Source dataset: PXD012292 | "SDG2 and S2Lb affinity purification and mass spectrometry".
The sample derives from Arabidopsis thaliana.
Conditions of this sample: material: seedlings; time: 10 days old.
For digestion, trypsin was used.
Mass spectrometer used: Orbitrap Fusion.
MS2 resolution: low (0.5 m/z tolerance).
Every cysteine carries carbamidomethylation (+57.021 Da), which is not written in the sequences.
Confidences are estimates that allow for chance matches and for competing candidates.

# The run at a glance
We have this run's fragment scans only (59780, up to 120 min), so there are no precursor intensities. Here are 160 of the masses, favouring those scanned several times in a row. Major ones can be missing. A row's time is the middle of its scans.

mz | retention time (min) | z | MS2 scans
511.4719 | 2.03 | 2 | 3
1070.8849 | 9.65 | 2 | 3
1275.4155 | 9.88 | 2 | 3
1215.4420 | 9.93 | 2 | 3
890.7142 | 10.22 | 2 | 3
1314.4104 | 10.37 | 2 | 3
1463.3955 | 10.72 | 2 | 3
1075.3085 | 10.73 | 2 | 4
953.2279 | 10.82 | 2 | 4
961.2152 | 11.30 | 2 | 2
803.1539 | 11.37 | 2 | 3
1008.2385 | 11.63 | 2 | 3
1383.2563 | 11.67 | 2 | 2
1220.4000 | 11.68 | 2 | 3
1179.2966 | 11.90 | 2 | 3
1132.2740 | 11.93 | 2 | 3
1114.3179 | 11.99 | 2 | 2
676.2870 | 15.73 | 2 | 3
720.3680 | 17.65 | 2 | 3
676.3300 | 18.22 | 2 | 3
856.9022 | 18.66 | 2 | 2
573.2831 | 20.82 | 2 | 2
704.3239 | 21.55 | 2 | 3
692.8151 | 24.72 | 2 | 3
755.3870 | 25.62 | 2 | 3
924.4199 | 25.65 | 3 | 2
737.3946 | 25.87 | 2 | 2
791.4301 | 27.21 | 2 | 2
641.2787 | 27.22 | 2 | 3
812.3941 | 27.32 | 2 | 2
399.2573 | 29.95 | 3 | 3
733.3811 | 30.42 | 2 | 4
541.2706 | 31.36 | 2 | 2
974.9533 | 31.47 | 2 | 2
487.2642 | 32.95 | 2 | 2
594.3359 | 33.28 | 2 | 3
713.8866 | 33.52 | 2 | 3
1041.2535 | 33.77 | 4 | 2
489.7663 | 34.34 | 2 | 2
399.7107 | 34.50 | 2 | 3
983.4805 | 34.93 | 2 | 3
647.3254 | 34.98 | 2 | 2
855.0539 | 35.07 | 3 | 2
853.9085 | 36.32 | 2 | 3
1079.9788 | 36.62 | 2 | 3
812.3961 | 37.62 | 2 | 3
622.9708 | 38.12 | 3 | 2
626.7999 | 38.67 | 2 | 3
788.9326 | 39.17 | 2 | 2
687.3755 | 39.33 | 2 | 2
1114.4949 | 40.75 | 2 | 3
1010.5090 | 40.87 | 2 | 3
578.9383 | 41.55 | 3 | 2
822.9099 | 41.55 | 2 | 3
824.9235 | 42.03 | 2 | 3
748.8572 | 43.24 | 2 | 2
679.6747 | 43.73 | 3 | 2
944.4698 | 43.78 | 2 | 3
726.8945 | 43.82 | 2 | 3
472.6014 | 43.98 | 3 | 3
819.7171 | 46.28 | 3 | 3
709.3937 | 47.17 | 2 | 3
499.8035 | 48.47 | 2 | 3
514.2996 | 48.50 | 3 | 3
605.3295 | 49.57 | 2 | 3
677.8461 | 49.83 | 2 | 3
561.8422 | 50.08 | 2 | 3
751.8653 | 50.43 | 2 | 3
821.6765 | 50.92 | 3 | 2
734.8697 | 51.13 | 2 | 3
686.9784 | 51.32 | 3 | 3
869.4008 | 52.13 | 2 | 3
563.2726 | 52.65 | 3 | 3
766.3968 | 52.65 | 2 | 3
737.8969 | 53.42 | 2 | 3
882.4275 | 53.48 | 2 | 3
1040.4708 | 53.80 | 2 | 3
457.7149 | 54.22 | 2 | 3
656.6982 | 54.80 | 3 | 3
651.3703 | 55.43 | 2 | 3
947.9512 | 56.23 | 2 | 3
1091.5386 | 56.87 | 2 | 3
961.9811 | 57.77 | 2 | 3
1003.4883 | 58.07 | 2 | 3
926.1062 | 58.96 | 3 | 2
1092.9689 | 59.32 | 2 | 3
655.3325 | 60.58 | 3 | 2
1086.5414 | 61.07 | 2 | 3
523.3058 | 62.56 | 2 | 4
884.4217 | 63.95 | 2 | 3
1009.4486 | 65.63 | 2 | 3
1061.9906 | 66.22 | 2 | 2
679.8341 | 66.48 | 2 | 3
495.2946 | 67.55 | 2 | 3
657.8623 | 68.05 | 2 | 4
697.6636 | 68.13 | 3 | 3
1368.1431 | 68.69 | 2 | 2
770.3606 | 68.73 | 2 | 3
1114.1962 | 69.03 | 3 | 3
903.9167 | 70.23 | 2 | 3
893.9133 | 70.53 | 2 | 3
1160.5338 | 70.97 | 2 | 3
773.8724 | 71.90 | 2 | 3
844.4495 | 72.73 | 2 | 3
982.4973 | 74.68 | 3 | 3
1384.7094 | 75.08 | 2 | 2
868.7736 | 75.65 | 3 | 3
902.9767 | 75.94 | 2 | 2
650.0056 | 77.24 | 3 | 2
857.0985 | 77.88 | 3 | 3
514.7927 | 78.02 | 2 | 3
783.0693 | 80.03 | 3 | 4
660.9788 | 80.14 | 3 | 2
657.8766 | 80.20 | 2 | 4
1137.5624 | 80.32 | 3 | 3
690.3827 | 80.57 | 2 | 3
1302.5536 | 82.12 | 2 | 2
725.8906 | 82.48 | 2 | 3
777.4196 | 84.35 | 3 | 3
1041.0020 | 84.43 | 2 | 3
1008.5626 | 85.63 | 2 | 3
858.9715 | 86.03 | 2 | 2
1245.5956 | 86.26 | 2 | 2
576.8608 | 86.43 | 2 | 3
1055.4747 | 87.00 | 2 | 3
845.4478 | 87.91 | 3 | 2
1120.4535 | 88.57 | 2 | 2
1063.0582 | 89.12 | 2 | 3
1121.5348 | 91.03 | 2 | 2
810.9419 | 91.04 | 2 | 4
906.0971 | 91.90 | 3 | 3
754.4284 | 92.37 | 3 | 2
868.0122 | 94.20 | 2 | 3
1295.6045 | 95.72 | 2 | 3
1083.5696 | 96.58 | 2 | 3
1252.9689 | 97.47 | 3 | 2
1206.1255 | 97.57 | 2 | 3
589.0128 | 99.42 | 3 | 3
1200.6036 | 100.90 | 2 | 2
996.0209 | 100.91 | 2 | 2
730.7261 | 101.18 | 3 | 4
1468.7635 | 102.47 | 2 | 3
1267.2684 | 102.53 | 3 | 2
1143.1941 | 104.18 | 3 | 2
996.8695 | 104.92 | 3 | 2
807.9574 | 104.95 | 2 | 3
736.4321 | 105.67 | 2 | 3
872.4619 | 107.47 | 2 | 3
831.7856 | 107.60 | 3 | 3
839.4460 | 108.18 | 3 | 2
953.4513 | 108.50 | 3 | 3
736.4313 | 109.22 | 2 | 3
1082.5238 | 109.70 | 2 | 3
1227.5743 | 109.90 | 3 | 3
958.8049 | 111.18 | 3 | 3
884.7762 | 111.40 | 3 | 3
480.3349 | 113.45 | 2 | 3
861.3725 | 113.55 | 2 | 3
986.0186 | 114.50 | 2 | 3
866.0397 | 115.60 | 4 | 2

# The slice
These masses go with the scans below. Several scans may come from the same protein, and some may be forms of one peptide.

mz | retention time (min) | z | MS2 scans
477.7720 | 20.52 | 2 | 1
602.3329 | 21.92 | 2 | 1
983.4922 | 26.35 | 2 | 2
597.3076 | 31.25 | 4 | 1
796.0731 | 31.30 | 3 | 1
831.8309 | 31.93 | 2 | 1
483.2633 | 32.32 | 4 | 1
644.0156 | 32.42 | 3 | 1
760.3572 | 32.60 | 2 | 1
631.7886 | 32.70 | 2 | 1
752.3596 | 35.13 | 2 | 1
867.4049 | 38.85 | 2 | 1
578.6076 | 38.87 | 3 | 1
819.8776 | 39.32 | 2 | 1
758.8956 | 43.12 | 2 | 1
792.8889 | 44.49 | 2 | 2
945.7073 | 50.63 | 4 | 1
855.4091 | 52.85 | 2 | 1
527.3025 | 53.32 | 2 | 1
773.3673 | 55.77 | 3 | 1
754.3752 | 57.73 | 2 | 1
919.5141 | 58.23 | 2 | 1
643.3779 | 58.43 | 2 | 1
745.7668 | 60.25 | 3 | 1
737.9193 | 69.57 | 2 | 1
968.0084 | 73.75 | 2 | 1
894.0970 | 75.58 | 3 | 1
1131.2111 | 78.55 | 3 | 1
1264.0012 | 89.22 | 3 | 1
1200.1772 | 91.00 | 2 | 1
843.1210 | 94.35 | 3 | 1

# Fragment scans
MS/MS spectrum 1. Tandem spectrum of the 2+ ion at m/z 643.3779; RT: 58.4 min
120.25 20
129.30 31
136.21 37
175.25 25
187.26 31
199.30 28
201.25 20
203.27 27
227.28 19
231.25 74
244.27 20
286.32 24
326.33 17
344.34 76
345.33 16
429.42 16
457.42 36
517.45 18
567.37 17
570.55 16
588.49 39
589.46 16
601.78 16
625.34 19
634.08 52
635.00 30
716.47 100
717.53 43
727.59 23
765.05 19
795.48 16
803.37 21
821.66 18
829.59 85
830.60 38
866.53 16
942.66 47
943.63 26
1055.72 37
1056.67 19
Peak identities: [(175.25, "y1"), (203.27, "a2"), (231.25, "b2"), (326.33, "b3-H2O"), (344.34, "b3"), (429.42, "a4"), (457.42, "b4"), (517.45, "y4"), (570.55, "b5"), (588.49, "y5"), (589.46, "y5 M+1"), (716.47, "y6"), (717.53, "y6 M+1"), (829.59, "y7"), (830.60, "y7 M+1"), (942.66, "y8"), (943.63, "y8 M+1"), (1055.72, "y9"), (1056.67, "y9 M+1")]
Match: TELLIQAQLTR (0.99)
Protein: DnaJ protein ERDJ2A (ERDJ2A, Q0WT48)

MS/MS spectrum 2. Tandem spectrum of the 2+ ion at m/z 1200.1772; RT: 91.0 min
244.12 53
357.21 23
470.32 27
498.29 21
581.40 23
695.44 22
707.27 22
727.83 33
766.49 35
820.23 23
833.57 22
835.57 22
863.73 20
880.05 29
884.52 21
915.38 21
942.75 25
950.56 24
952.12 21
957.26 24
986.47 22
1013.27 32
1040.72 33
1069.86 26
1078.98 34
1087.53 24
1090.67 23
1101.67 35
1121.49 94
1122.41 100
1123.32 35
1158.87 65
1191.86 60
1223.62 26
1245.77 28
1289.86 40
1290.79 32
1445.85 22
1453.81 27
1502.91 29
Peak identities: [(244.12, "y2"), (357.21, "y3"), (470.32, "y4 or a5"), (498.29, "b5"), (581.40, "b6-H2O"), (942.75, "y18-H2O++"), (1078.98, "b21++"), (1087.53, "y21++"), (1158.87, "y10"), (1223.62, "b13-H2O"), (1289.86, "y11"), (1290.79, "y11 M+1"), (1445.85, "y13"), (1502.91, "y14")]
Match: LLGDVTIANGGVMPNIHNLLLPK (0.90)
Protein: Histone H2A.6 (RAT5, Q9LD28) (or a close relative)

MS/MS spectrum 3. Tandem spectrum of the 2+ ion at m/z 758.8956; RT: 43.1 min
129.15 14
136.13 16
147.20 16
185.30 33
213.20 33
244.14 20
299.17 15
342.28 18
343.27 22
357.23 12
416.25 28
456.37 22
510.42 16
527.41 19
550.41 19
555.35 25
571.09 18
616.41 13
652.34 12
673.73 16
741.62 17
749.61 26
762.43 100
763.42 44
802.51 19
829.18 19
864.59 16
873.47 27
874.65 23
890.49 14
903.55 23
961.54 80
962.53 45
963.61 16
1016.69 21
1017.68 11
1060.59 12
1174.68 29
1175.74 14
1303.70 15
Peak identities: [(129.15, "y1-H2O"), (147.20, "y1"), (343.27, "b3"), (416.25, "y4"), (616.41, "y6"), (802.51, "y8"), (873.47, "a9"), (903.55, "y9"), (1016.69, "y10"), (1017.68, "y10 M+1"), (1174.68, "y12"), (1175.74, "y12 M+1")]
Match: VDQSALTGESLPATK (0.99)
Protein: ATPase 3, plasma membrane-type (AHA3, P20431)

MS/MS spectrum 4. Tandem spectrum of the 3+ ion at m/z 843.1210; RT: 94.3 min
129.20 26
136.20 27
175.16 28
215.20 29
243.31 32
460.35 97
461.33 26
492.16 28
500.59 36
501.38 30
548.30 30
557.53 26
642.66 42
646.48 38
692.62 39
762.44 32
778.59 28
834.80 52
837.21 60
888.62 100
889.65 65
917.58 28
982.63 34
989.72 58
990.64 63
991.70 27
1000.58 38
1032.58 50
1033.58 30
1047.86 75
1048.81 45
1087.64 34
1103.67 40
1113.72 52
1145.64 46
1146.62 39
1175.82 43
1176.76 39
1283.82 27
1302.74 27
Peak identities: [(129.20, "a1 or y1-H2O"), (136.20, "b2++"), (243.31, "a2"), (460.35, "y4"), (461.33, "y4 M+1"), (557.53, "b10++"), (642.66, "b12++"), (646.48, "y5"), (837.21, "precursor-H2O+++"), (917.58, "y8"), (1000.58, "b9"), (1032.58, "y9"), (1033.58, "y9 M+1"), (1113.72, "b10"), (1145.64, "y10"), (1146.62, "y10 M+1"), (1283.82, "b12")]
Match: RNLAIESDTIIGVIDTGIWPESK (0.90)
Protein: Subtilisin-like protease SBT4.12 (SBT4.12, Q8L7D2)

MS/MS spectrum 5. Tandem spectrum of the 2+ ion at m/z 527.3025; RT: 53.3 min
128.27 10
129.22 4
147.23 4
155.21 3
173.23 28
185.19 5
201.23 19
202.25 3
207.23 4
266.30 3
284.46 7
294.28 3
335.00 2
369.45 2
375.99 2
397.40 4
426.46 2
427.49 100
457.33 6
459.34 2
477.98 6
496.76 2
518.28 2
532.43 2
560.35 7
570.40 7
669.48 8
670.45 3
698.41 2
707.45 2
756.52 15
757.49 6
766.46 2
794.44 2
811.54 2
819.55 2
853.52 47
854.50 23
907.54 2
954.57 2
Peak identities: [(147.23, "y1"), (173.23, "a2"), (201.23, "b2"), (294.28, "y2"), (427.49, "y7++"), (457.33, "y3"), (477.98, "y8++"), (518.28, "precursor-H2O++"), (570.40, "y4"), (669.48, "y5"), (670.45, "y5 M+1"), (756.52, "y6"), (757.49, "y6 M+1"), (853.52, "y7"), (854.50, "y7 M+1"), (907.54, "b8")]
Match: VTPSVLYFK (0.99)
Protein: Subtilisin-like protease SBT4.12 (SBT4.12, Q8L7D2)

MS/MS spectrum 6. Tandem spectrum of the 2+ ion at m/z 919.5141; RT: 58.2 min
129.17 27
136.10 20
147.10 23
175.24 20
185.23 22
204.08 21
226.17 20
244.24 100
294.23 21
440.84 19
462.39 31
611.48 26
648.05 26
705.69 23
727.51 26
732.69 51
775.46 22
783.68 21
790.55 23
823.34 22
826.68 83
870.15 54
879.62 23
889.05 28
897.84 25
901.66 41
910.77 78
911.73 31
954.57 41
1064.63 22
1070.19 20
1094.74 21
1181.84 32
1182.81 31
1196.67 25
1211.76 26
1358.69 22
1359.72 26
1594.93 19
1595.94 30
Peak identities: [(129.17, "y1-H2O"), (147.10, "y1"), (226.17, "y2-H2O"), (244.24, "y2"), (648.05, "y12++"), (870.15, "y16++"), (910.77, "precursor-H2O++"), (1094.74, "y10"), (1181.84, "y11"), (1594.93, "b15")]
Match: VPSLFLSHNQLSGTIPK (0.90)
Protein: Polygalacturonase inhibitor 2 (PGIP2, Q9M5J8)

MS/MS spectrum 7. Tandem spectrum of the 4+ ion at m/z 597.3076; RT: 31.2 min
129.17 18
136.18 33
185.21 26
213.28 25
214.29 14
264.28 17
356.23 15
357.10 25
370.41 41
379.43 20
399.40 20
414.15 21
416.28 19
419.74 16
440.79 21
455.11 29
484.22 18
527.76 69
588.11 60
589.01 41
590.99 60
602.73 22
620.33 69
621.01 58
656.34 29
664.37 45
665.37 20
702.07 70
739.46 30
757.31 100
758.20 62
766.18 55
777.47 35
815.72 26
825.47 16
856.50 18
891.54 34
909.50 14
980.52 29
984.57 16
Peak identities: [(129.17, "a1 or y1-H2O"), (136.18, "imm. Y"), (264.28, "b4++"), (379.43, "b6++"), (399.40, "b3"), (414.15, "y10+++"), (620.33, "y10++"), (656.34, "b5"), (702.07, "y11++"), (739.46, "b6-H2O"), (757.31, "b6"), (758.20, "b6 M+1"), (766.18, "y12++"), (777.47, "y6"), (815.72, "y13++"), (856.50, "b7"), (909.50, "b15-H2O++"), (984.57, "b8")]
Match: RELQETVQYPVEHPEKFEK (0.90)
Protein: Cell division control protein 48 homolog A (CDC48A, P54609) (or a close relative)

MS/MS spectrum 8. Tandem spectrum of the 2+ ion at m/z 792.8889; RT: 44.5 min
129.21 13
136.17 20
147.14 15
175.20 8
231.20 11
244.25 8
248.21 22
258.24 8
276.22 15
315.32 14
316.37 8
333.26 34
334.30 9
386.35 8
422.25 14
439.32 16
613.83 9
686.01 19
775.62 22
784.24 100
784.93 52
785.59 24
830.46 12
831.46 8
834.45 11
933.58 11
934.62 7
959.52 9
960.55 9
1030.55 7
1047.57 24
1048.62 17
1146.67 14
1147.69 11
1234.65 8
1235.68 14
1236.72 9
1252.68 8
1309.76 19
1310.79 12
Peak identities: [(129.21, "y1-H2O"), (136.17, "imm. Y"), (147.14, "y1"), (248.21, "a2"), (258.24, "b2-H2O"), (276.22, "b2"), (315.32, "y2-H2O"), (333.26, "y2"), (422.25, "b3-NH3"), (439.32, "b3"), (784.24, "precursor-H2O++"), (834.45, "y6"), (933.58, "y7"), (934.62, "y7 M+1"), (1030.55, "y8-NH3"), (1047.57, "y8"), (1048.62, "y8 M+1"), (1146.67, "y9"), (1147.69, "y9 M+1"), (1234.65, "b10-H2O"), (1235.68, "b10-NH3"), (1236.72, "b10-NH3 M+1"), (1252.68, "b10"), (1309.76, "y10"), (1310.79, "y10 M+1")]
Match: QFYVNVEKEDWK (0.65); else QFYVNVDKEEWK (0.35)
The fragments do not clearly separate these candidates.
Protein: Eukaryotic initiation factor 4A-2 (TIF4A-2, P41377), if the peptide is right

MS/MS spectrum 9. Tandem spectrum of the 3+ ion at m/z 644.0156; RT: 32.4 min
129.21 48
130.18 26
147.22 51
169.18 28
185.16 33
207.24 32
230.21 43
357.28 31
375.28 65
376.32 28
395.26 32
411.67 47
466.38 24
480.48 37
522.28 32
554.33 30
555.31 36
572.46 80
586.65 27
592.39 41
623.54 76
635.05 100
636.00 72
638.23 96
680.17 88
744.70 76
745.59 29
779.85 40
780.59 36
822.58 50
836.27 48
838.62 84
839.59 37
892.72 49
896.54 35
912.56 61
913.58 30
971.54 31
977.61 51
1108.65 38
Peak identities: [(129.21, "y1-H2O"), (147.22, "y1"), (185.16, "b2"), (480.48, "y9++"), (572.46, "y6"), (623.54, "b11++"), (638.23, "precursor-H2O+++"), (680.17, "b12++"), (822.58, "y8"), (836.27, "b16++"), (892.72, "b17++"), (971.54, "b9"), (1108.65, "b10")]
Match: SPRPDVAFTHHLPASGLK (0.90)
Protein: Subtilisin-like protease SBT4.12 (SBT4.12, Q8L7D2)

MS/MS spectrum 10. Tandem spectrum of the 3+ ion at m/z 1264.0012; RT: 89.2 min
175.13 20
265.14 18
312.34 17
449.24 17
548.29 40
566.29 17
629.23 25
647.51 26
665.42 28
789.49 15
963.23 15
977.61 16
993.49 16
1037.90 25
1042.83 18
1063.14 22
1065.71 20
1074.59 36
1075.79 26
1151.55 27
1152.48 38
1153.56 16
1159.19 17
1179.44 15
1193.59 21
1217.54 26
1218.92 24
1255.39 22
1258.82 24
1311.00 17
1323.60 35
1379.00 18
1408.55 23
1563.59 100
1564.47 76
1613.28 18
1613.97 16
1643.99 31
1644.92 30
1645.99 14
Peak identities: [(175.13, "y1"), (265.14, "b2"), (312.34, "y2"), (449.24, "b4-H2O"), (548.29, "b5-H2O"), (566.29, "b5"), (629.23, "y5"), (665.42, "b6"), (977.61, "y29+++"), (1042.83, "y31+++"), (1065.71, "y21-H2O++"), (1074.59, "y21++"), (1179.44, "b23-H2O++ or y23++"), (1323.60, "y26++"), (1408.55, "y28++"), (1563.59, "y31++"), (1613.28, "y32++")]
Match: TYTTVVPVNAVSLSPLLNHVVLGGGQDASAVTTTDHR (0.90)
Protein: Eukaryotic translation initiation factor 3 subunit I (TIF3I1, Q38884)

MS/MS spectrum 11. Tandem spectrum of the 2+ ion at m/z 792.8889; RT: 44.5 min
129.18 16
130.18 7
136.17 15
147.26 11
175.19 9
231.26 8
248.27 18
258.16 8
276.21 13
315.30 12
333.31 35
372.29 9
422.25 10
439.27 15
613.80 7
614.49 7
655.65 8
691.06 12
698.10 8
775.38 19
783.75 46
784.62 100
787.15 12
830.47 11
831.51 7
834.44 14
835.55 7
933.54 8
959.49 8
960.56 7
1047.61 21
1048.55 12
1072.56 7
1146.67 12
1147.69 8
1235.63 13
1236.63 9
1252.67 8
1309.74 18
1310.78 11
Peak identities: [(129.18, "y1-H2O"), (136.17, "imm. Y"), (147.26, "y1"), (248.27, "a2"), (258.16, "b2-H2O"), (276.21, "b2"), (315.30, "y2-H2O"), (333.31, "y2"), (422.25, "b3-NH3"), (439.27, "b3"), (655.65, "y10++"), (783.75, "precursor-H2O++"), (834.44, "y6"), (835.55, "y6 M+1"), (933.54, "y7"), (1047.61, "y8"), (1048.55, "y8 M+1"), (1146.67, "y9"), (1147.69, "y9 M+1"), (1235.63, "b10-NH3"), (1236.63, "b10-NH3 M+1"), (1252.67, "b10"), (1309.74, "y10"), (1310.78, "y10 M+1")]
Match: QFYVNVEKEDWK (0.65); else QFYVNVDKEEWK (0.35)
The fragments do not clearly separate these candidates.
Protein: Eukaryotic initiation factor 4A-2 (TIF4A-2, P41377), if the peptide is right

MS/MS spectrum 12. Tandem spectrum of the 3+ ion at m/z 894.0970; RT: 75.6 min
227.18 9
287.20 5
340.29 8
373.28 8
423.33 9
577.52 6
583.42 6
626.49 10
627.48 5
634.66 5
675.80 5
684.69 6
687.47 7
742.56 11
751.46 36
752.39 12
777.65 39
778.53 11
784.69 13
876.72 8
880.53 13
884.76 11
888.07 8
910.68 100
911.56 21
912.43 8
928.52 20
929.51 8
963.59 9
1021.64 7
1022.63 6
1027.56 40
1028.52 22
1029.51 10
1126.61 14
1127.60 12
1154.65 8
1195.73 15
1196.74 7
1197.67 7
Peak identities: [(583.42, "y5"), (634.66, "b11++"), (751.46, "y7"), (752.39, "y7 M+1"), (777.65, "b14++"), (876.72, "y16++"), (880.53, "y8"), (888.07, "precursor-H2O+++"), (928.52, "b8"), (929.51, "b8 M+1"), (1027.56, "y9"), (1028.52, "y9 M+1"), (1126.61, "y10"), (1127.60, "y10 M+1"), (1154.65, "b10 or y21++")]
Match: AYHEQLSVPEITNAVFEPASM[Oxidation]MAK isolated at M+1 (0.70); else AYHEQLSVPEITN[Deamidated]AVFEPASM[Oxidation]MAK (0.10); else AYHEQLSVPEITN[Deamidated]AVFEPASMM[Oxidation]AK (0.10)
Protein: Tubulin alpha-5 chain (TUBA5, B9DHQ0)

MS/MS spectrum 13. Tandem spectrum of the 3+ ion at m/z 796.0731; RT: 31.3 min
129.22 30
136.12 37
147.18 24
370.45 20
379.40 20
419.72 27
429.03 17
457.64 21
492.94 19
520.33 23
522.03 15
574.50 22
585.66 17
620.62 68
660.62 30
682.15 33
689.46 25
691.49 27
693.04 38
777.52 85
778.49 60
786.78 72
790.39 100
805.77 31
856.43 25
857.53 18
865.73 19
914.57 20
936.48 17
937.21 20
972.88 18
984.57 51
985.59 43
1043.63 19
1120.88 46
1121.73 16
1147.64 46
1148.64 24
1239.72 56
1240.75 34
Same neutral mass as scan 7, at another charge and at about the same time. Shared peaks include that scan's b6++, b7, b8, y6 and y10++.
Peak identities: [(129.22, "a1"), (136.12, "imm. Y"), (147.18, "y1"), (379.40, "b6++"), (429.03, "b7++"), (492.94, "b8++"), (574.50, "b9++"), (620.62, "y10++"), (693.04, "y11-H2O++"), (777.52, "y6"), (790.39, "precursor-H2O+++"), (805.77, "b13++"), (856.43, "b7"), (857.53, "b7 M+1"), (914.57, "y7"), (984.57, "b8"), (1043.63, "y8"), (1120.88, "b18++"), (1147.64, "b9"), (1148.64, "b9 M+1"), (1239.72, "y10"), (1240.75, "y10 M+1")]
Match: RELQETVQYPVEHPEKFEK (0.99)
Protein: Cell division control protein 48 homolog A (CDC48A, P54609) (or a close relative)

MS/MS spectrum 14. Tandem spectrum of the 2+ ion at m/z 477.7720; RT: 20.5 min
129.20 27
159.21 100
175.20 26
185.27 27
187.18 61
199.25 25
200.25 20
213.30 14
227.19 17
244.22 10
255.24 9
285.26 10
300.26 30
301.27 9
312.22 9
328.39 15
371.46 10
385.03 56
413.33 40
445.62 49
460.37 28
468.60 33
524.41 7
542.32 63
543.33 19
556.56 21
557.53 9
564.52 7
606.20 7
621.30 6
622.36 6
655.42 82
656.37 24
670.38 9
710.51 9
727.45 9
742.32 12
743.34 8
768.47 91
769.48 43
Peak identities: [(159.21, "a2"), (175.20, "y1"), (187.18, "b2"), (300.26, "b3"), (312.22, "y2"), (328.39, "y5++"), (385.03, "y6++"), (413.33, "y3 or b4"), (468.60, "precursor-H2O++"), (542.32, "y4"), (543.33, "y4 M+1"), (655.42, "y5"), (656.37, "y5 M+1"), (768.47, "y6"), (769.48, "y6 M+1")]
Match: SVLLETHR (0.99)
Protein: Glyoxylate/hydroxypyruvate reductase A HPR2 (HPR2, Q9CA90)

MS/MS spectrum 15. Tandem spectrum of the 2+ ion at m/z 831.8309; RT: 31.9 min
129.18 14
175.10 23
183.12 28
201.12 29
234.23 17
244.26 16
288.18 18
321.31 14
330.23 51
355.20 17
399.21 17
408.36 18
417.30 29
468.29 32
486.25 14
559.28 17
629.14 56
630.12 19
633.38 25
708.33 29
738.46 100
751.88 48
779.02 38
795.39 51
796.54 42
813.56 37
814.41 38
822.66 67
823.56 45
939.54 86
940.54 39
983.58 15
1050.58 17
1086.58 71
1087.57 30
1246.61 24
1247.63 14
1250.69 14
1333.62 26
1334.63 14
Peak identities: [(129.18, "y1-H2O"), (183.12, "b2-H2O"), (201.12, "b2"), (234.23, "y2"), (321.31, "y3"), (330.23, "b3"), (399.21, "b4-H2O"), (408.36, "y4"), (417.30, "b4"), (559.28, "b5-H2O"), (633.38, "y6-H2O"), (708.33, "y7"), (795.39, "y8"), (822.66, "precursor-H2O++"), (939.54, "y10"), (940.54, "y10 M+1"), (1086.58, "y11"), (1087.57, "y11 M+1"), (1246.61, "y12"), (1247.63, "y12 M+1"), (1333.62, "y13"), (1334.63, "y13 M+1")]
Match: [Acetyl]-SAESCFGSSGDQSSSK (0.99)
Protein: Mitogen-activated protein kinase 4 (MPK4, Q39024)

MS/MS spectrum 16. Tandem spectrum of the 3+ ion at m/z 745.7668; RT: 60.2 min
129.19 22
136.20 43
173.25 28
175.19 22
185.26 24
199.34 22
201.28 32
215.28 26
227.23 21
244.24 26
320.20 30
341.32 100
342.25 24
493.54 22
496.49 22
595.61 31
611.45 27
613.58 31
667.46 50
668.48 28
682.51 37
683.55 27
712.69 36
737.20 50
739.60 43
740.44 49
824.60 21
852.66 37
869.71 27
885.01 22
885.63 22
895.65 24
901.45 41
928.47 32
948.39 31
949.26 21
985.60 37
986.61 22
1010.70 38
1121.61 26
Peak identities: [(129.19, "a1 or y1-H2O"), (227.23, "y2-NH3"), (244.24, "y2"), (341.32, "y3"), (496.49, "b4"), (595.61, "b5"), (611.45, "y6"), (613.58, "y12++ or b12++"), (682.51, "y7"), (739.60, "b7"), (824.60, "a8"), (852.66, "b8"), (948.39, "b19++"), (1010.70, "y10 or b10")]
Match: RLIIVGSITGNTNTLAGNVPPK (0.90)
Protein: Protochlorophyllide reductase B, chloroplastic (PORB, P21218) (or a close relative)

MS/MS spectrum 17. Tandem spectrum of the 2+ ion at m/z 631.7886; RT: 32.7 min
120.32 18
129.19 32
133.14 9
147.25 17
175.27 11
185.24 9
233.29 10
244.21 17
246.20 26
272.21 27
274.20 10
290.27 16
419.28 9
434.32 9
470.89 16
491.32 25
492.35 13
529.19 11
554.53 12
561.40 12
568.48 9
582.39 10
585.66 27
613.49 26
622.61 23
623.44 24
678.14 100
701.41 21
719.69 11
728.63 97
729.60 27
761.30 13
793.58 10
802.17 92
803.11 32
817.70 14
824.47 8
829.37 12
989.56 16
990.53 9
Peak identities: [(129.19, "y1-H2O"), (133.14, "a1"), (147.25, "y1"), (246.20, "a2"), (274.20, "b2"), (290.27, "y2-NH3"), (434.32, "b3"), (491.32, "y4 or b4"), (701.41, "y6"), (829.37, "y8"), (989.56, "y9"), (990.53, "y9 M+1")]
Match: CLCGAPLPSCK (0.99)
Protein: Polygalacturonase inhibitor 2 (PGIP2, Q9M5J8)

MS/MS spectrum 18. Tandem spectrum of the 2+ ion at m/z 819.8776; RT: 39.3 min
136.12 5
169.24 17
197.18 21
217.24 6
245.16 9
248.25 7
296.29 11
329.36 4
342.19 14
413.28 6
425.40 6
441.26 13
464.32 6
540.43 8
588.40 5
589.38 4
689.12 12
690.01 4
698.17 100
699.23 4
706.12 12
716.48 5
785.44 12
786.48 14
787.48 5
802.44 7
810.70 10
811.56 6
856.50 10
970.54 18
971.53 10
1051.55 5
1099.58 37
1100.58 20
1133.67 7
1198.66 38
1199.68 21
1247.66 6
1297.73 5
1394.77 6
Peak identities: [(217.24, "a2"), (245.16, "b2"), (248.25, "y2"), (342.19, "b3"), (413.28, "a4"), (441.26, "b4"), (464.32, "y4"), (540.43, "b5"), (689.12, "y13-H2O++"), (698.17, "y13++"), (856.50, "y8"), (970.54, "y9"), (971.53, "y9 M+1"), (1099.58, "y10"), (1100.58, "y10 M+1"), (1198.66, "y11"), (1199.68, "y11 M+1"), (1297.73, "y12"), (1394.77, "y13")]
Match: DEPVVENGSTFSETK (0.99)
Protein: Acyl-CoA-binding domain-containing protein 4 (ACBP4, Q9MA55)

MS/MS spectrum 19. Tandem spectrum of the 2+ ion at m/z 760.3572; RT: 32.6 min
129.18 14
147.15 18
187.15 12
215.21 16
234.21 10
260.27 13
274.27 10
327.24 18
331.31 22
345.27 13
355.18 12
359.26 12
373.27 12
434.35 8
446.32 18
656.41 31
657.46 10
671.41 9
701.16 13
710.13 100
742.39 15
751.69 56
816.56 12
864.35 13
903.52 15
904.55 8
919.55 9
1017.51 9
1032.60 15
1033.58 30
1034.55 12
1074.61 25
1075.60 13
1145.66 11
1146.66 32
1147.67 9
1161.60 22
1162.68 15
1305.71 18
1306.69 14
Peak identities: [(129.18, "y1-H2O"), (147.15, "y1"), (187.15, "a2"), (215.21, "b2"), (260.27, "y2"), (331.31, "y3"), (359.26, "b4"), (446.32, "y4 or b5"), (656.41, "y6"), (657.46, "y6 M+1"), (710.13, "y14++"), (751.69, "precursor-H2O++"), (816.56, "y7"), (864.35, "b9"), (903.52, "y8"), (904.55, "y8 M+1"), (1017.51, "y9"), (1074.61, "y10"), (1075.60, "y10 M+1"), (1161.60, "y11"), (1162.68, "y11 M+1"), (1305.71, "y13"), (1306.69, "y13 M+1")]
Match: TP[Oxidation]GSSGNSCPIDALK (0.90)
Protein: pEARLI1-like lipid transfer protein 1 (AZI1, Q9SU35)

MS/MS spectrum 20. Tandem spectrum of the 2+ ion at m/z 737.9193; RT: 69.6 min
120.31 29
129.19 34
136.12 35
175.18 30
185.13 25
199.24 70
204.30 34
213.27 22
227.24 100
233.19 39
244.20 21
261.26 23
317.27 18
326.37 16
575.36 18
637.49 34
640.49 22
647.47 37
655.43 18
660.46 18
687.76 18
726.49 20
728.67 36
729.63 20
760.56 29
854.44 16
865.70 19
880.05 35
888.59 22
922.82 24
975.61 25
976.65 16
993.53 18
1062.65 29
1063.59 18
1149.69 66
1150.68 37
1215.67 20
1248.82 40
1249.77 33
Peak identities: [(129.19, "y1-H2O"), (199.24, "a2"), (204.30, "y2"), (227.24, "b2"), (317.27, "y3"), (326.37, "b3"), (575.36, "y11++"), (647.47, "y6"), (728.67, "precursor-H2O++"), (760.56, "y7"), (888.59, "y8"), (975.61, "y9"), (976.65, "y9 M+1"), (1062.65, "y10"), (1063.59, "y10 M+1"), (1149.69, "y11"), (1150.68, "y11 M+1"), (1248.82, "y12"), (1249.77, "y12 M+1")]
Match: LLVSSSQIGCLIGK (0.99)
Protein: K Homology domain-containing protein (At1g14170, A0A178W8B4)

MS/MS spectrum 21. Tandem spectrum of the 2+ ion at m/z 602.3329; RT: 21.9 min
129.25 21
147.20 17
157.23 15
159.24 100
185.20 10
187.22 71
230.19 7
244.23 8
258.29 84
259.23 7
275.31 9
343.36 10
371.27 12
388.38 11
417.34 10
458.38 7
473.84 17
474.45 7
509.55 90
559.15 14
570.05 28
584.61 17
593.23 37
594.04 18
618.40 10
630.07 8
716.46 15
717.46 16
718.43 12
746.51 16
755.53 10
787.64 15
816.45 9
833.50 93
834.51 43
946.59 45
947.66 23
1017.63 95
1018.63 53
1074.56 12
Peak identities: [(129.25, "y1-H2O"), (147.20, "y1"), (230.19, "a2"), (258.29, "b2"), (275.31, "y2"), (343.36, "a3"), (371.27, "b3"), (388.38, "y3"), (417.34, "y8++"), (458.38, "b4"), (473.84, "y9++"), (593.23, "precursor-H2O++"), (746.51, "y7"), (816.45, "b8"), (833.50, "y8"), (834.51, "y8 M+1"), (946.59, "y9"), (947.66, "y9 M+1"), (1074.56, "y10")]
Match: EQLSASEALKK (0.99)
Protein: Interactor of constitutive active ROPs 2, chloroplastic (ICR2, Q9ZQC5)

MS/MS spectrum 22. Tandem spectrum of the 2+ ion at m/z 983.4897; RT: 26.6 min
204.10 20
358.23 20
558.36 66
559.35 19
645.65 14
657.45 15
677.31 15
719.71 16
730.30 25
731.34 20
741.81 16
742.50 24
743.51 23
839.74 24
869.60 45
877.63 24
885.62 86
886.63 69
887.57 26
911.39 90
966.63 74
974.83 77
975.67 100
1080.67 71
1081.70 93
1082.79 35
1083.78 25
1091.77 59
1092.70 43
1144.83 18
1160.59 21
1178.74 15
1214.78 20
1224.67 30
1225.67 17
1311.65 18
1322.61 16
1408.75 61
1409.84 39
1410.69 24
Peak identities: [(558.36, "y5"), (559.35, "y5 M+1"), (742.50, "b6"), (974.83, "precursor-H2O++"), (1178.74, "b10-H2O"), (1224.67, "y11"), (1225.67, "y11 M+1"), (1408.75, "b12"), (1409.84, "b12 M+1")]
Match: LSIQYHPDKNPDPEANK (0.90)
Protein: DnaJ protein ERDJ2A (ERDJ2A, Q0WT48) (or a close relative)

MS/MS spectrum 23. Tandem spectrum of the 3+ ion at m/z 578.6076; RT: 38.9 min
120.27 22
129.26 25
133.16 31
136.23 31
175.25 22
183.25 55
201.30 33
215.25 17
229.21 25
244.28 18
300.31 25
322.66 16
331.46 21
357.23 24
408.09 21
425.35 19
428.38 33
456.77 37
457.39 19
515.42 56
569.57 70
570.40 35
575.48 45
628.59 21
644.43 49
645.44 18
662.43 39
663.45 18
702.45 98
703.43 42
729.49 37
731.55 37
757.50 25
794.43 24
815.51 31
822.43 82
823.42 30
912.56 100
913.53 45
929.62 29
Peak identities: [(120.27, "imm. F"), (129.26, "a1"), (136.23, "imm. Y"), (175.25, "y1"), (244.28, "y2-H2O"), (357.23, "b3"), (425.35, "y3"), (428.38, "b4"), (456.77, "y7++"), (575.48, "b5"), (644.43, "b6-H2O"), (645.44, "b6-H2O M+1"), (662.43, "b6"), (663.45, "b6 M+1"), (702.45, "y5"), (703.43, "y5 M+1"), (815.51, "y6"), (822.43, "b7"), (823.42, "b7 M+1"), (912.56, "y7"), (913.53, "y7 M+1")]
Match: RAEAFSCPINYYSR (0.99)
Protein: Glyoxylate/hydroxypyruvate reductase A HPR2 (HPR2, Q9CA90)

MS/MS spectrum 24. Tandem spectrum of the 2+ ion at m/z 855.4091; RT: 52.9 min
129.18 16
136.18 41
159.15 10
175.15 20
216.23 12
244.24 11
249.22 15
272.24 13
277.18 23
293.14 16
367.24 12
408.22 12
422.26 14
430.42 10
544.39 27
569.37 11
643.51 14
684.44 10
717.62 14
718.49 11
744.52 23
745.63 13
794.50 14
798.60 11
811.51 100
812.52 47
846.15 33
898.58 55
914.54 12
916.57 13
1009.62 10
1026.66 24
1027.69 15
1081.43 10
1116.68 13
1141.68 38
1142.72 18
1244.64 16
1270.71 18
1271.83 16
Peak identities: [(136.18, "imm. Y"), (175.15, "y1"), (249.22, "a2"), (277.18, "b2"), (422.26, "b3-H2O"), (430.42, "y4"), (544.39, "y5"), (569.37, "b4"), (643.51, "y6"), (684.44, "b5"), (717.62, "y13++"), (794.50, "y8-NH3 or b6-H2O"), (811.51, "y8"), (812.52, "y8 M+1"), (846.15, "precursor-H2O++"), (898.58, "y9"), (1009.62, "y10-NH3"), (1026.66, "y10"), (1027.69, "y10 M+1"), (1141.68, "y11"), (1142.72, "y11 M+1"), (1270.71, "y12"), (1271.83, "y12 M+1")]
Match: EFYEDQSPAVNAAIR (0.99)
Protein: K Homology domain-containing protein (At1g14170, A0A178W8B4)

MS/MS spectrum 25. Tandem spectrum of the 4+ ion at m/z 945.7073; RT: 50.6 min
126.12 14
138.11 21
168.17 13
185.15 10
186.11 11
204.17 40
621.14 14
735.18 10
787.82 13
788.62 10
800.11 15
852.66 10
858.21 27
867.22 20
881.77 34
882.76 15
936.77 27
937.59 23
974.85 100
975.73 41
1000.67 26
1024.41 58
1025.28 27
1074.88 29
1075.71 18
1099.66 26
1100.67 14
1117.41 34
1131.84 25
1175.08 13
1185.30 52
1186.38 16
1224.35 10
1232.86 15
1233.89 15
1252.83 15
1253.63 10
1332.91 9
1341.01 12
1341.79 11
Peak identities: [(185.15, "b2"), (867.22, "b16++"), (974.85, "y17++"), (1000.67, "b9 or b19-H2O++"), (1024.41, "y18++"), (1099.66, "b10"), (1100.67, "b10 M+1"), (1224.35, "y22-H2O++"), (1341.01, "y24++")]
Match: LAETQDKDVVSEDSNTVSVYN[Deamidated]QWTAPQTSGQRPK (0.40); else LAETQDKDVVSEDSNTVSVYNQWTAPQ[Deamidated]TSGQRPK (0.15); else LAETQDKDVVSEDSNTVSVYNQWTAPQTSGQ[Deamidated]RPK (0.10); else LAETQDKDVVSEDSNTVSVYNQ[Deamidated]WTAPQTSGQRPK (0.10)
These differ only in where the modification sits.
Protein: Acyl-CoA-binding domain-containing protein 4 (ACBP4, Q9MA55), if the peptide is right

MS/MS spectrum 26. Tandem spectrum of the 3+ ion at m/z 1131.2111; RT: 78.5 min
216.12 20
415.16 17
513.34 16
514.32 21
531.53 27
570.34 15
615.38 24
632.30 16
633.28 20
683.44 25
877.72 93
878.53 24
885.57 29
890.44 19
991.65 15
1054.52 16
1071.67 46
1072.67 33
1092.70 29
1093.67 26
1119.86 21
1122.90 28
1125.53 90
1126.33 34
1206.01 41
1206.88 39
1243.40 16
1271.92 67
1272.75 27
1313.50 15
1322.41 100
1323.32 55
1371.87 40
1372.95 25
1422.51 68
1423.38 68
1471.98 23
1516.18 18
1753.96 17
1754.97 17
Peak identities: [(216.12, "b2"), (531.53, "b5-H2O"), (632.30, "b6-H2O"), (633.28, "b6-NH3"), (683.44, "y6"), (877.72, "y16++"), (885.57, "y8"), (890.44, "b9-NH3"), (991.65, "y18++"), (1054.52, "y9-NH3"), (1071.67, "y9"), (1072.67, "y9 M+1"), (1092.70, "y20++"), (1125.53, "precursor-H2O+++"), (1243.40, "y23++"), (1271.92, "y24++"), (1313.50, "y25-H2O++"), (1322.41, "y25++"), (1371.87, "y26++"), (1422.51, "y27++"), (1471.98, "y28++"), (1753.96, "y16"), (1754.97, "y16 M+1")]
Match: QSFSVTVTGSDVDSEVPSSANLIWSDGTHNVR (0.90)
Protein: Subtilisin-like protease SBT4.12 (SBT4.12, Q8L7D2)

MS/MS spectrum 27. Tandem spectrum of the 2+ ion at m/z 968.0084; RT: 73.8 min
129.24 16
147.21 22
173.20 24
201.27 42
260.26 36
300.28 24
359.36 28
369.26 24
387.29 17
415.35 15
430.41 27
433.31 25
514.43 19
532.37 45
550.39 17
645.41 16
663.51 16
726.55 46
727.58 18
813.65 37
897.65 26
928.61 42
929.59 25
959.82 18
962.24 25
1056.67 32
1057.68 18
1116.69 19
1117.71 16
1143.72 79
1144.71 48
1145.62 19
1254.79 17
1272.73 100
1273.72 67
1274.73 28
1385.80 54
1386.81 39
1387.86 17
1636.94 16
Peak identities: [(129.24, "y1-H2O"), (147.21, "y1"), (173.20, "a2"), (201.27, "b2"), (260.26, "y2"), (300.28, "b3"), (359.36, "y3"), (369.26, "b4-H2O"), (387.29, "b4"), (430.41, "y4"), (532.37, "b5-H2O"), (550.39, "b5"), (645.41, "b6-H2O"), (663.51, "b6"), (726.55, "y7"), (727.58, "y7 M+1"), (813.65, "y8"), (928.61, "y9"), (929.59, "y9 M+1"), (1056.67, "y10"), (1057.68, "y10 M+1"), (1143.72, "y11"), (1144.71, "y11 M+1"), (1254.79, "y12-H2O"), (1272.73, "y12"), (1273.72, "y12 M+1"), (1385.80, "y13"), (1386.81, "y13 M+1")]
Match: SLVSYIESQDSPQAAVLK (0.99)
Protein: Subtilisin-like protease SBT4.12 (SBT4.12, Q8L7D2)

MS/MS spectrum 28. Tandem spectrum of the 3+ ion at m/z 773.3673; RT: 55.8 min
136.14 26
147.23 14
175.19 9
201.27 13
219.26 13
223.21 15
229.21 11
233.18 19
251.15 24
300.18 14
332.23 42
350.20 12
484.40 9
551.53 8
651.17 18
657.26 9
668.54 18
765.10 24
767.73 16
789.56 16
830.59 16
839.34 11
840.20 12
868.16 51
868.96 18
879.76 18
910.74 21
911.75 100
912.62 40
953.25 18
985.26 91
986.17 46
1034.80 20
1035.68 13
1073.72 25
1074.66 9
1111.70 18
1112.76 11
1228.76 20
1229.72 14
Peak identities: [(136.14, "imm. Y"), (147.23, "y1"), (223.21, "a2"), (229.21, "y2-NH3"), (233.18, "b2-H2O"), (251.15, "b2"), (332.23, "b3-H2O"), (350.20, "b3"), (551.53, "y5"), (657.26, "y19+++"), (767.73, "precursor-H2O+++"), (830.59, "y16-H2O++"), (839.34, "y16++"), (868.16, "y17++"), (911.75, "y18++"), (985.26, "y19++"), (1034.80, "y20++"), (1111.70, "y11"), (1112.76, "y11 M+1")]
Match: YSVFSGTSM[Oxidation]ACPHVAGVAAYVK (0.90)
Protein: Subtilisin-like protease SBT4.12 (SBT4.12, Q8L7D2)

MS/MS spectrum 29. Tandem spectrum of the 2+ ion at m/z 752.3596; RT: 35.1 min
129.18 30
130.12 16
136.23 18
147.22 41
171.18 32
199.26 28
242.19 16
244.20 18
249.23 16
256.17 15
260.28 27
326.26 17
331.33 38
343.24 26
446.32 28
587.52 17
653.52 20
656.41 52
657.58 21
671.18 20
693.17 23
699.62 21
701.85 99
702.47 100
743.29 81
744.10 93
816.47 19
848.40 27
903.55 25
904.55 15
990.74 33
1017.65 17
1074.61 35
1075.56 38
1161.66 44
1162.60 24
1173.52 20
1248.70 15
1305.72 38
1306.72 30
Against scan 19, the neutral mass is about 16.00 Da lighter. The peaks in common include scan 19's y3, y6, y7, y8, y9, y10, y11 and y13. Moved by the same mass, divided by the ion's charge: that scan's b2 to 199.26, b4 to 343.24, b9 to 848.40, y14++ to 701.85.
Peak identities: [(129.18, "y1-H2O"), (147.22, "y1"), (171.18, "a2"), (199.26, "b2"), (242.19, "y2-H2O"), (256.17, "b3"), (260.28, "y2"), (326.26, "b4-NH3"), (331.33, "y3"), (343.24, "b4"), (446.32, "y4"), (653.52, "y13++"), (656.41, "y6"), (657.58, "y6 M+1"), (701.85, "y14++"), (743.29, "precursor-H2O++"), (816.47, "y7"), (848.40, "b9"), (903.55, "y8"), (904.55, "y8 M+1"), (1017.65, "y9"), (1074.61, "y10"), (1161.66, "y11"), (1162.60, "y11 M+1"), (1173.52, "b12"), (1248.70, "y12"), (1305.72, "y13"), (1306.72, "y13 M+1")]
Match: TPGSSGNSCPIDALK (0.99)
Protein: pEARLI1-like lipid transfer protein 1 (AZI1, Q9SU35)

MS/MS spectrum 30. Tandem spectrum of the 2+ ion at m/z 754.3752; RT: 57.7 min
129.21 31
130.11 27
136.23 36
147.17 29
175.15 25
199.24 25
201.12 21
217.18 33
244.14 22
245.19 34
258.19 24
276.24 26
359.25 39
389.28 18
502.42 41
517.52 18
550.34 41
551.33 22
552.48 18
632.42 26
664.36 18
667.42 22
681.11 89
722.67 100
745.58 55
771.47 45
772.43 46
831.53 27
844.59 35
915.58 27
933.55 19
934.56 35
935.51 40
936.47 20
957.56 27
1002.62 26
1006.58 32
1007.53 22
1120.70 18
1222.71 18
Peak identities: [(129.21, "y1-H2O"), (147.17, "y1"), (217.18, "a2"), (245.19, "b2"), (258.19, "y2-H2O"), (276.24, "y2"), (359.25, "b3"), (389.28, "y3"), (502.42, "y4"), (632.42, "y12++"), (664.36, "b6"), (681.11, "y13++"), (745.58, "precursor-H2O++"), (844.59, "y8"), (915.58, "y9"), (1002.62, "y10"), (1006.58, "b10"), (1007.53, "b10 M+1")]
Match: FPNM[Oxidation]SAGAVDLLEK (0.99)
Protein: Mitogen-activated protein kinase 4 (MPK4, Q39024)

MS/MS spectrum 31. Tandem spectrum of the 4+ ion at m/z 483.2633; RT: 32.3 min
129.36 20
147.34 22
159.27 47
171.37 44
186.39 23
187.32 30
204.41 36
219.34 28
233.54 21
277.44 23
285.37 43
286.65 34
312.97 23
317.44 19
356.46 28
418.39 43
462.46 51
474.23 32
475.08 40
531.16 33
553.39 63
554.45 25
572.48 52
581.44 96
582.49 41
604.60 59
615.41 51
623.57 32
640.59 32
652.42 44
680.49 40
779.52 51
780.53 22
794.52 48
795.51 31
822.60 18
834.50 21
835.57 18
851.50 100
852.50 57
Same neutral mass as scan 9, in a different charge state and at about the same time. The peaks in common include that scan's b11++, y1, y6 and y8.
Peak identities: [(147.34, "y1"), (171.37, "b3++"), (277.44, "b5++"), (317.44, "y3"), (531.16, "y10++"), (553.39, "b5"), (554.45, "b5 M+1"), (572.48, "y6"), (604.60, "y11++"), (615.41, "y17+++"), (623.57, "b11++"), (652.42, "b6"), (822.60, "y8")]
Match: SPRPDVAFTHHLPASGLK (0.99)
Protein: Subtilisin-like protease SBT4.12 (SBT4.12, Q8L7D2)

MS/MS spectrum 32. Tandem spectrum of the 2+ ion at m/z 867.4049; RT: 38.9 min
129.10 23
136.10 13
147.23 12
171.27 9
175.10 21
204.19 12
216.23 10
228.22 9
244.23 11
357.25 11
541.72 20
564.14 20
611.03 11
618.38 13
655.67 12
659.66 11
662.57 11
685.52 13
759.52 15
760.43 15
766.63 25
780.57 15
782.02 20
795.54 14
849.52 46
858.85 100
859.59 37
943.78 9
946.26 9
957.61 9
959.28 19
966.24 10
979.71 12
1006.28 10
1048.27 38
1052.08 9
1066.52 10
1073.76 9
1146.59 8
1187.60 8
Peak identities: no ion series assigned
Match: unknown

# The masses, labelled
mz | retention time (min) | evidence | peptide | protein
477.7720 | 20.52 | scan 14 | SVLLETHR | HPR2
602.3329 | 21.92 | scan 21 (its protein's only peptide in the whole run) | EQLSASEALKK | ICR2 (rests on one peptide)
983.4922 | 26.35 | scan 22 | LSIQYHPDKNPDPEANK | ERDJ2A (or a close relative)
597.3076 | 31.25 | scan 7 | RELQETVQYPVEHPEKFEK | CDC48A (or a close relative)
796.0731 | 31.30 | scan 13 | RELQETVQYPVEHPEKFEK | CDC48A (or a close relative)
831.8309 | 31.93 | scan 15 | [Acetyl]-SAESCFGSSGDQSSSK | MPK4
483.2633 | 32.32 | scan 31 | SPRPDVAFTHHLPASGLK | SBT4.12
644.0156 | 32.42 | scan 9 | SPRPDVAFTHHLPASGLK | SBT4.12
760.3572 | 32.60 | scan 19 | TP[Oxidation]GSSGNSCPIDALK | AZI1
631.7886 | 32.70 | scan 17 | CLCGAPLPSCK | PGIP2
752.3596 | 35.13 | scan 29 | TPGSSGNSCPIDALK | AZI1
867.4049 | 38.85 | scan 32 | unlabelled | -
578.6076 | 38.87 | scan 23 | RAEAFSCPINYYSR | HPR2
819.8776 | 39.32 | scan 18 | DEPVVENGSTFSETK | ACBP4
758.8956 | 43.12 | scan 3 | VDQSALTGESLPATK | AHA3
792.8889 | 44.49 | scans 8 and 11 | QFYVNVEKEDWK (uncertain) | TIF4A-2, if the peptide is right
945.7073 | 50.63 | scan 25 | LAETQDKDVVSEDSNTVSVYN[Deamidated]QWTAPQTSGQRPK (only a guess) | ACBP4, if the peptide is right
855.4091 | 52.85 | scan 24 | EFYEDQSPAVNAAIR | K Homology domain-containing protein (A0A178W8B4)
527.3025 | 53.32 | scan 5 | VTPSVLYFK | SBT4.12
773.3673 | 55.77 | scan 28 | YSVFSGTSM[Oxidation]ACPHVAGVAAYVK | SBT4.12
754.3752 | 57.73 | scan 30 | FPNM[Oxidation]SAGAVDLLEK | MPK4
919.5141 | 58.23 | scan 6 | VPSLFLSHNQLSGTIPK | PGIP2
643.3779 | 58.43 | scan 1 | TELLIQAQLTR | ERDJ2A
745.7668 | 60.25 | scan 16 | RLIIVGSITGNTNTLAGNVPPK | PORB (or a close relative)
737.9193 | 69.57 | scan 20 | LLVSSSQIGCLIGK | K Homology domain-containing protein (A0A178W8B4)
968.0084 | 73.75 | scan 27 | SLVSYIESQDSPQAAVLK | SBT4.12
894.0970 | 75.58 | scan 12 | AYHEQLSVPEITNAVFEPASM[Oxidation]MAK isolated at M+1 (modification uncertain) | TUBA5
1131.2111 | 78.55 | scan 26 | QSFSVTVTGSDVDSEVPSSANLIWSDGTHNVR | SBT4.12
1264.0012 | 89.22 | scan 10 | TYTTVVPVNAVSLSPLLNHVVLGGGQDASAVTTTDHR | TIF3I1
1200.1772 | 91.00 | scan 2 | LLGDVTIANGGVMPNIHNLLLPK | RAT5 (or a close relative)
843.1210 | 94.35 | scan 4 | RNLAIESDTIIGVIDTGIWPESK | SBT4.12

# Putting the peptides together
- Scans 1 and 22: 2 peptides of DnaJ protein ERDJ2A (ERDJ2A, Q0WT48). These scans cover residues 122-138 and 303-313 of its 687 residues. 1 of the peptides could also come from a close relative.
- Scans 4, 5, 9, 26, 27, 28 and 31: 6 peptides of Subtilisin-like protease SBT4.12 (SBT4.12, Q8L7D2). These scans cover residues 128-150, 413-430, 436-453, 512-533, 678-686 and 692-723 of its 736 residues.
- Scans 6 and 17: 2 peptides of Polygalacturonase inhibitor 2 (PGIP2, Q9M5J8). These scans cover residues 194-210 and 320-330 of its 330 residues.
- Scans 14 and 23: 2 peptides of Glyoxylate/hydroxypyruvate reductase A HPR2 (HPR2, Q9CA90). These scans cover residues 36-43 and 162-175 of its 313 residues.
- Scans 15 and 30: 2 peptides of Mitogen-activated protein kinase 4 (MPK4, Q39024). These scans cover residues 2-17 and 295-308 of its 376 residues.
- Scans 20 and 24: 2 peptides of K Homology domain-containing protein (At1g14170, A0A178W8B4). These scans cover residues 322-336 and 358-371 of its 479 residues.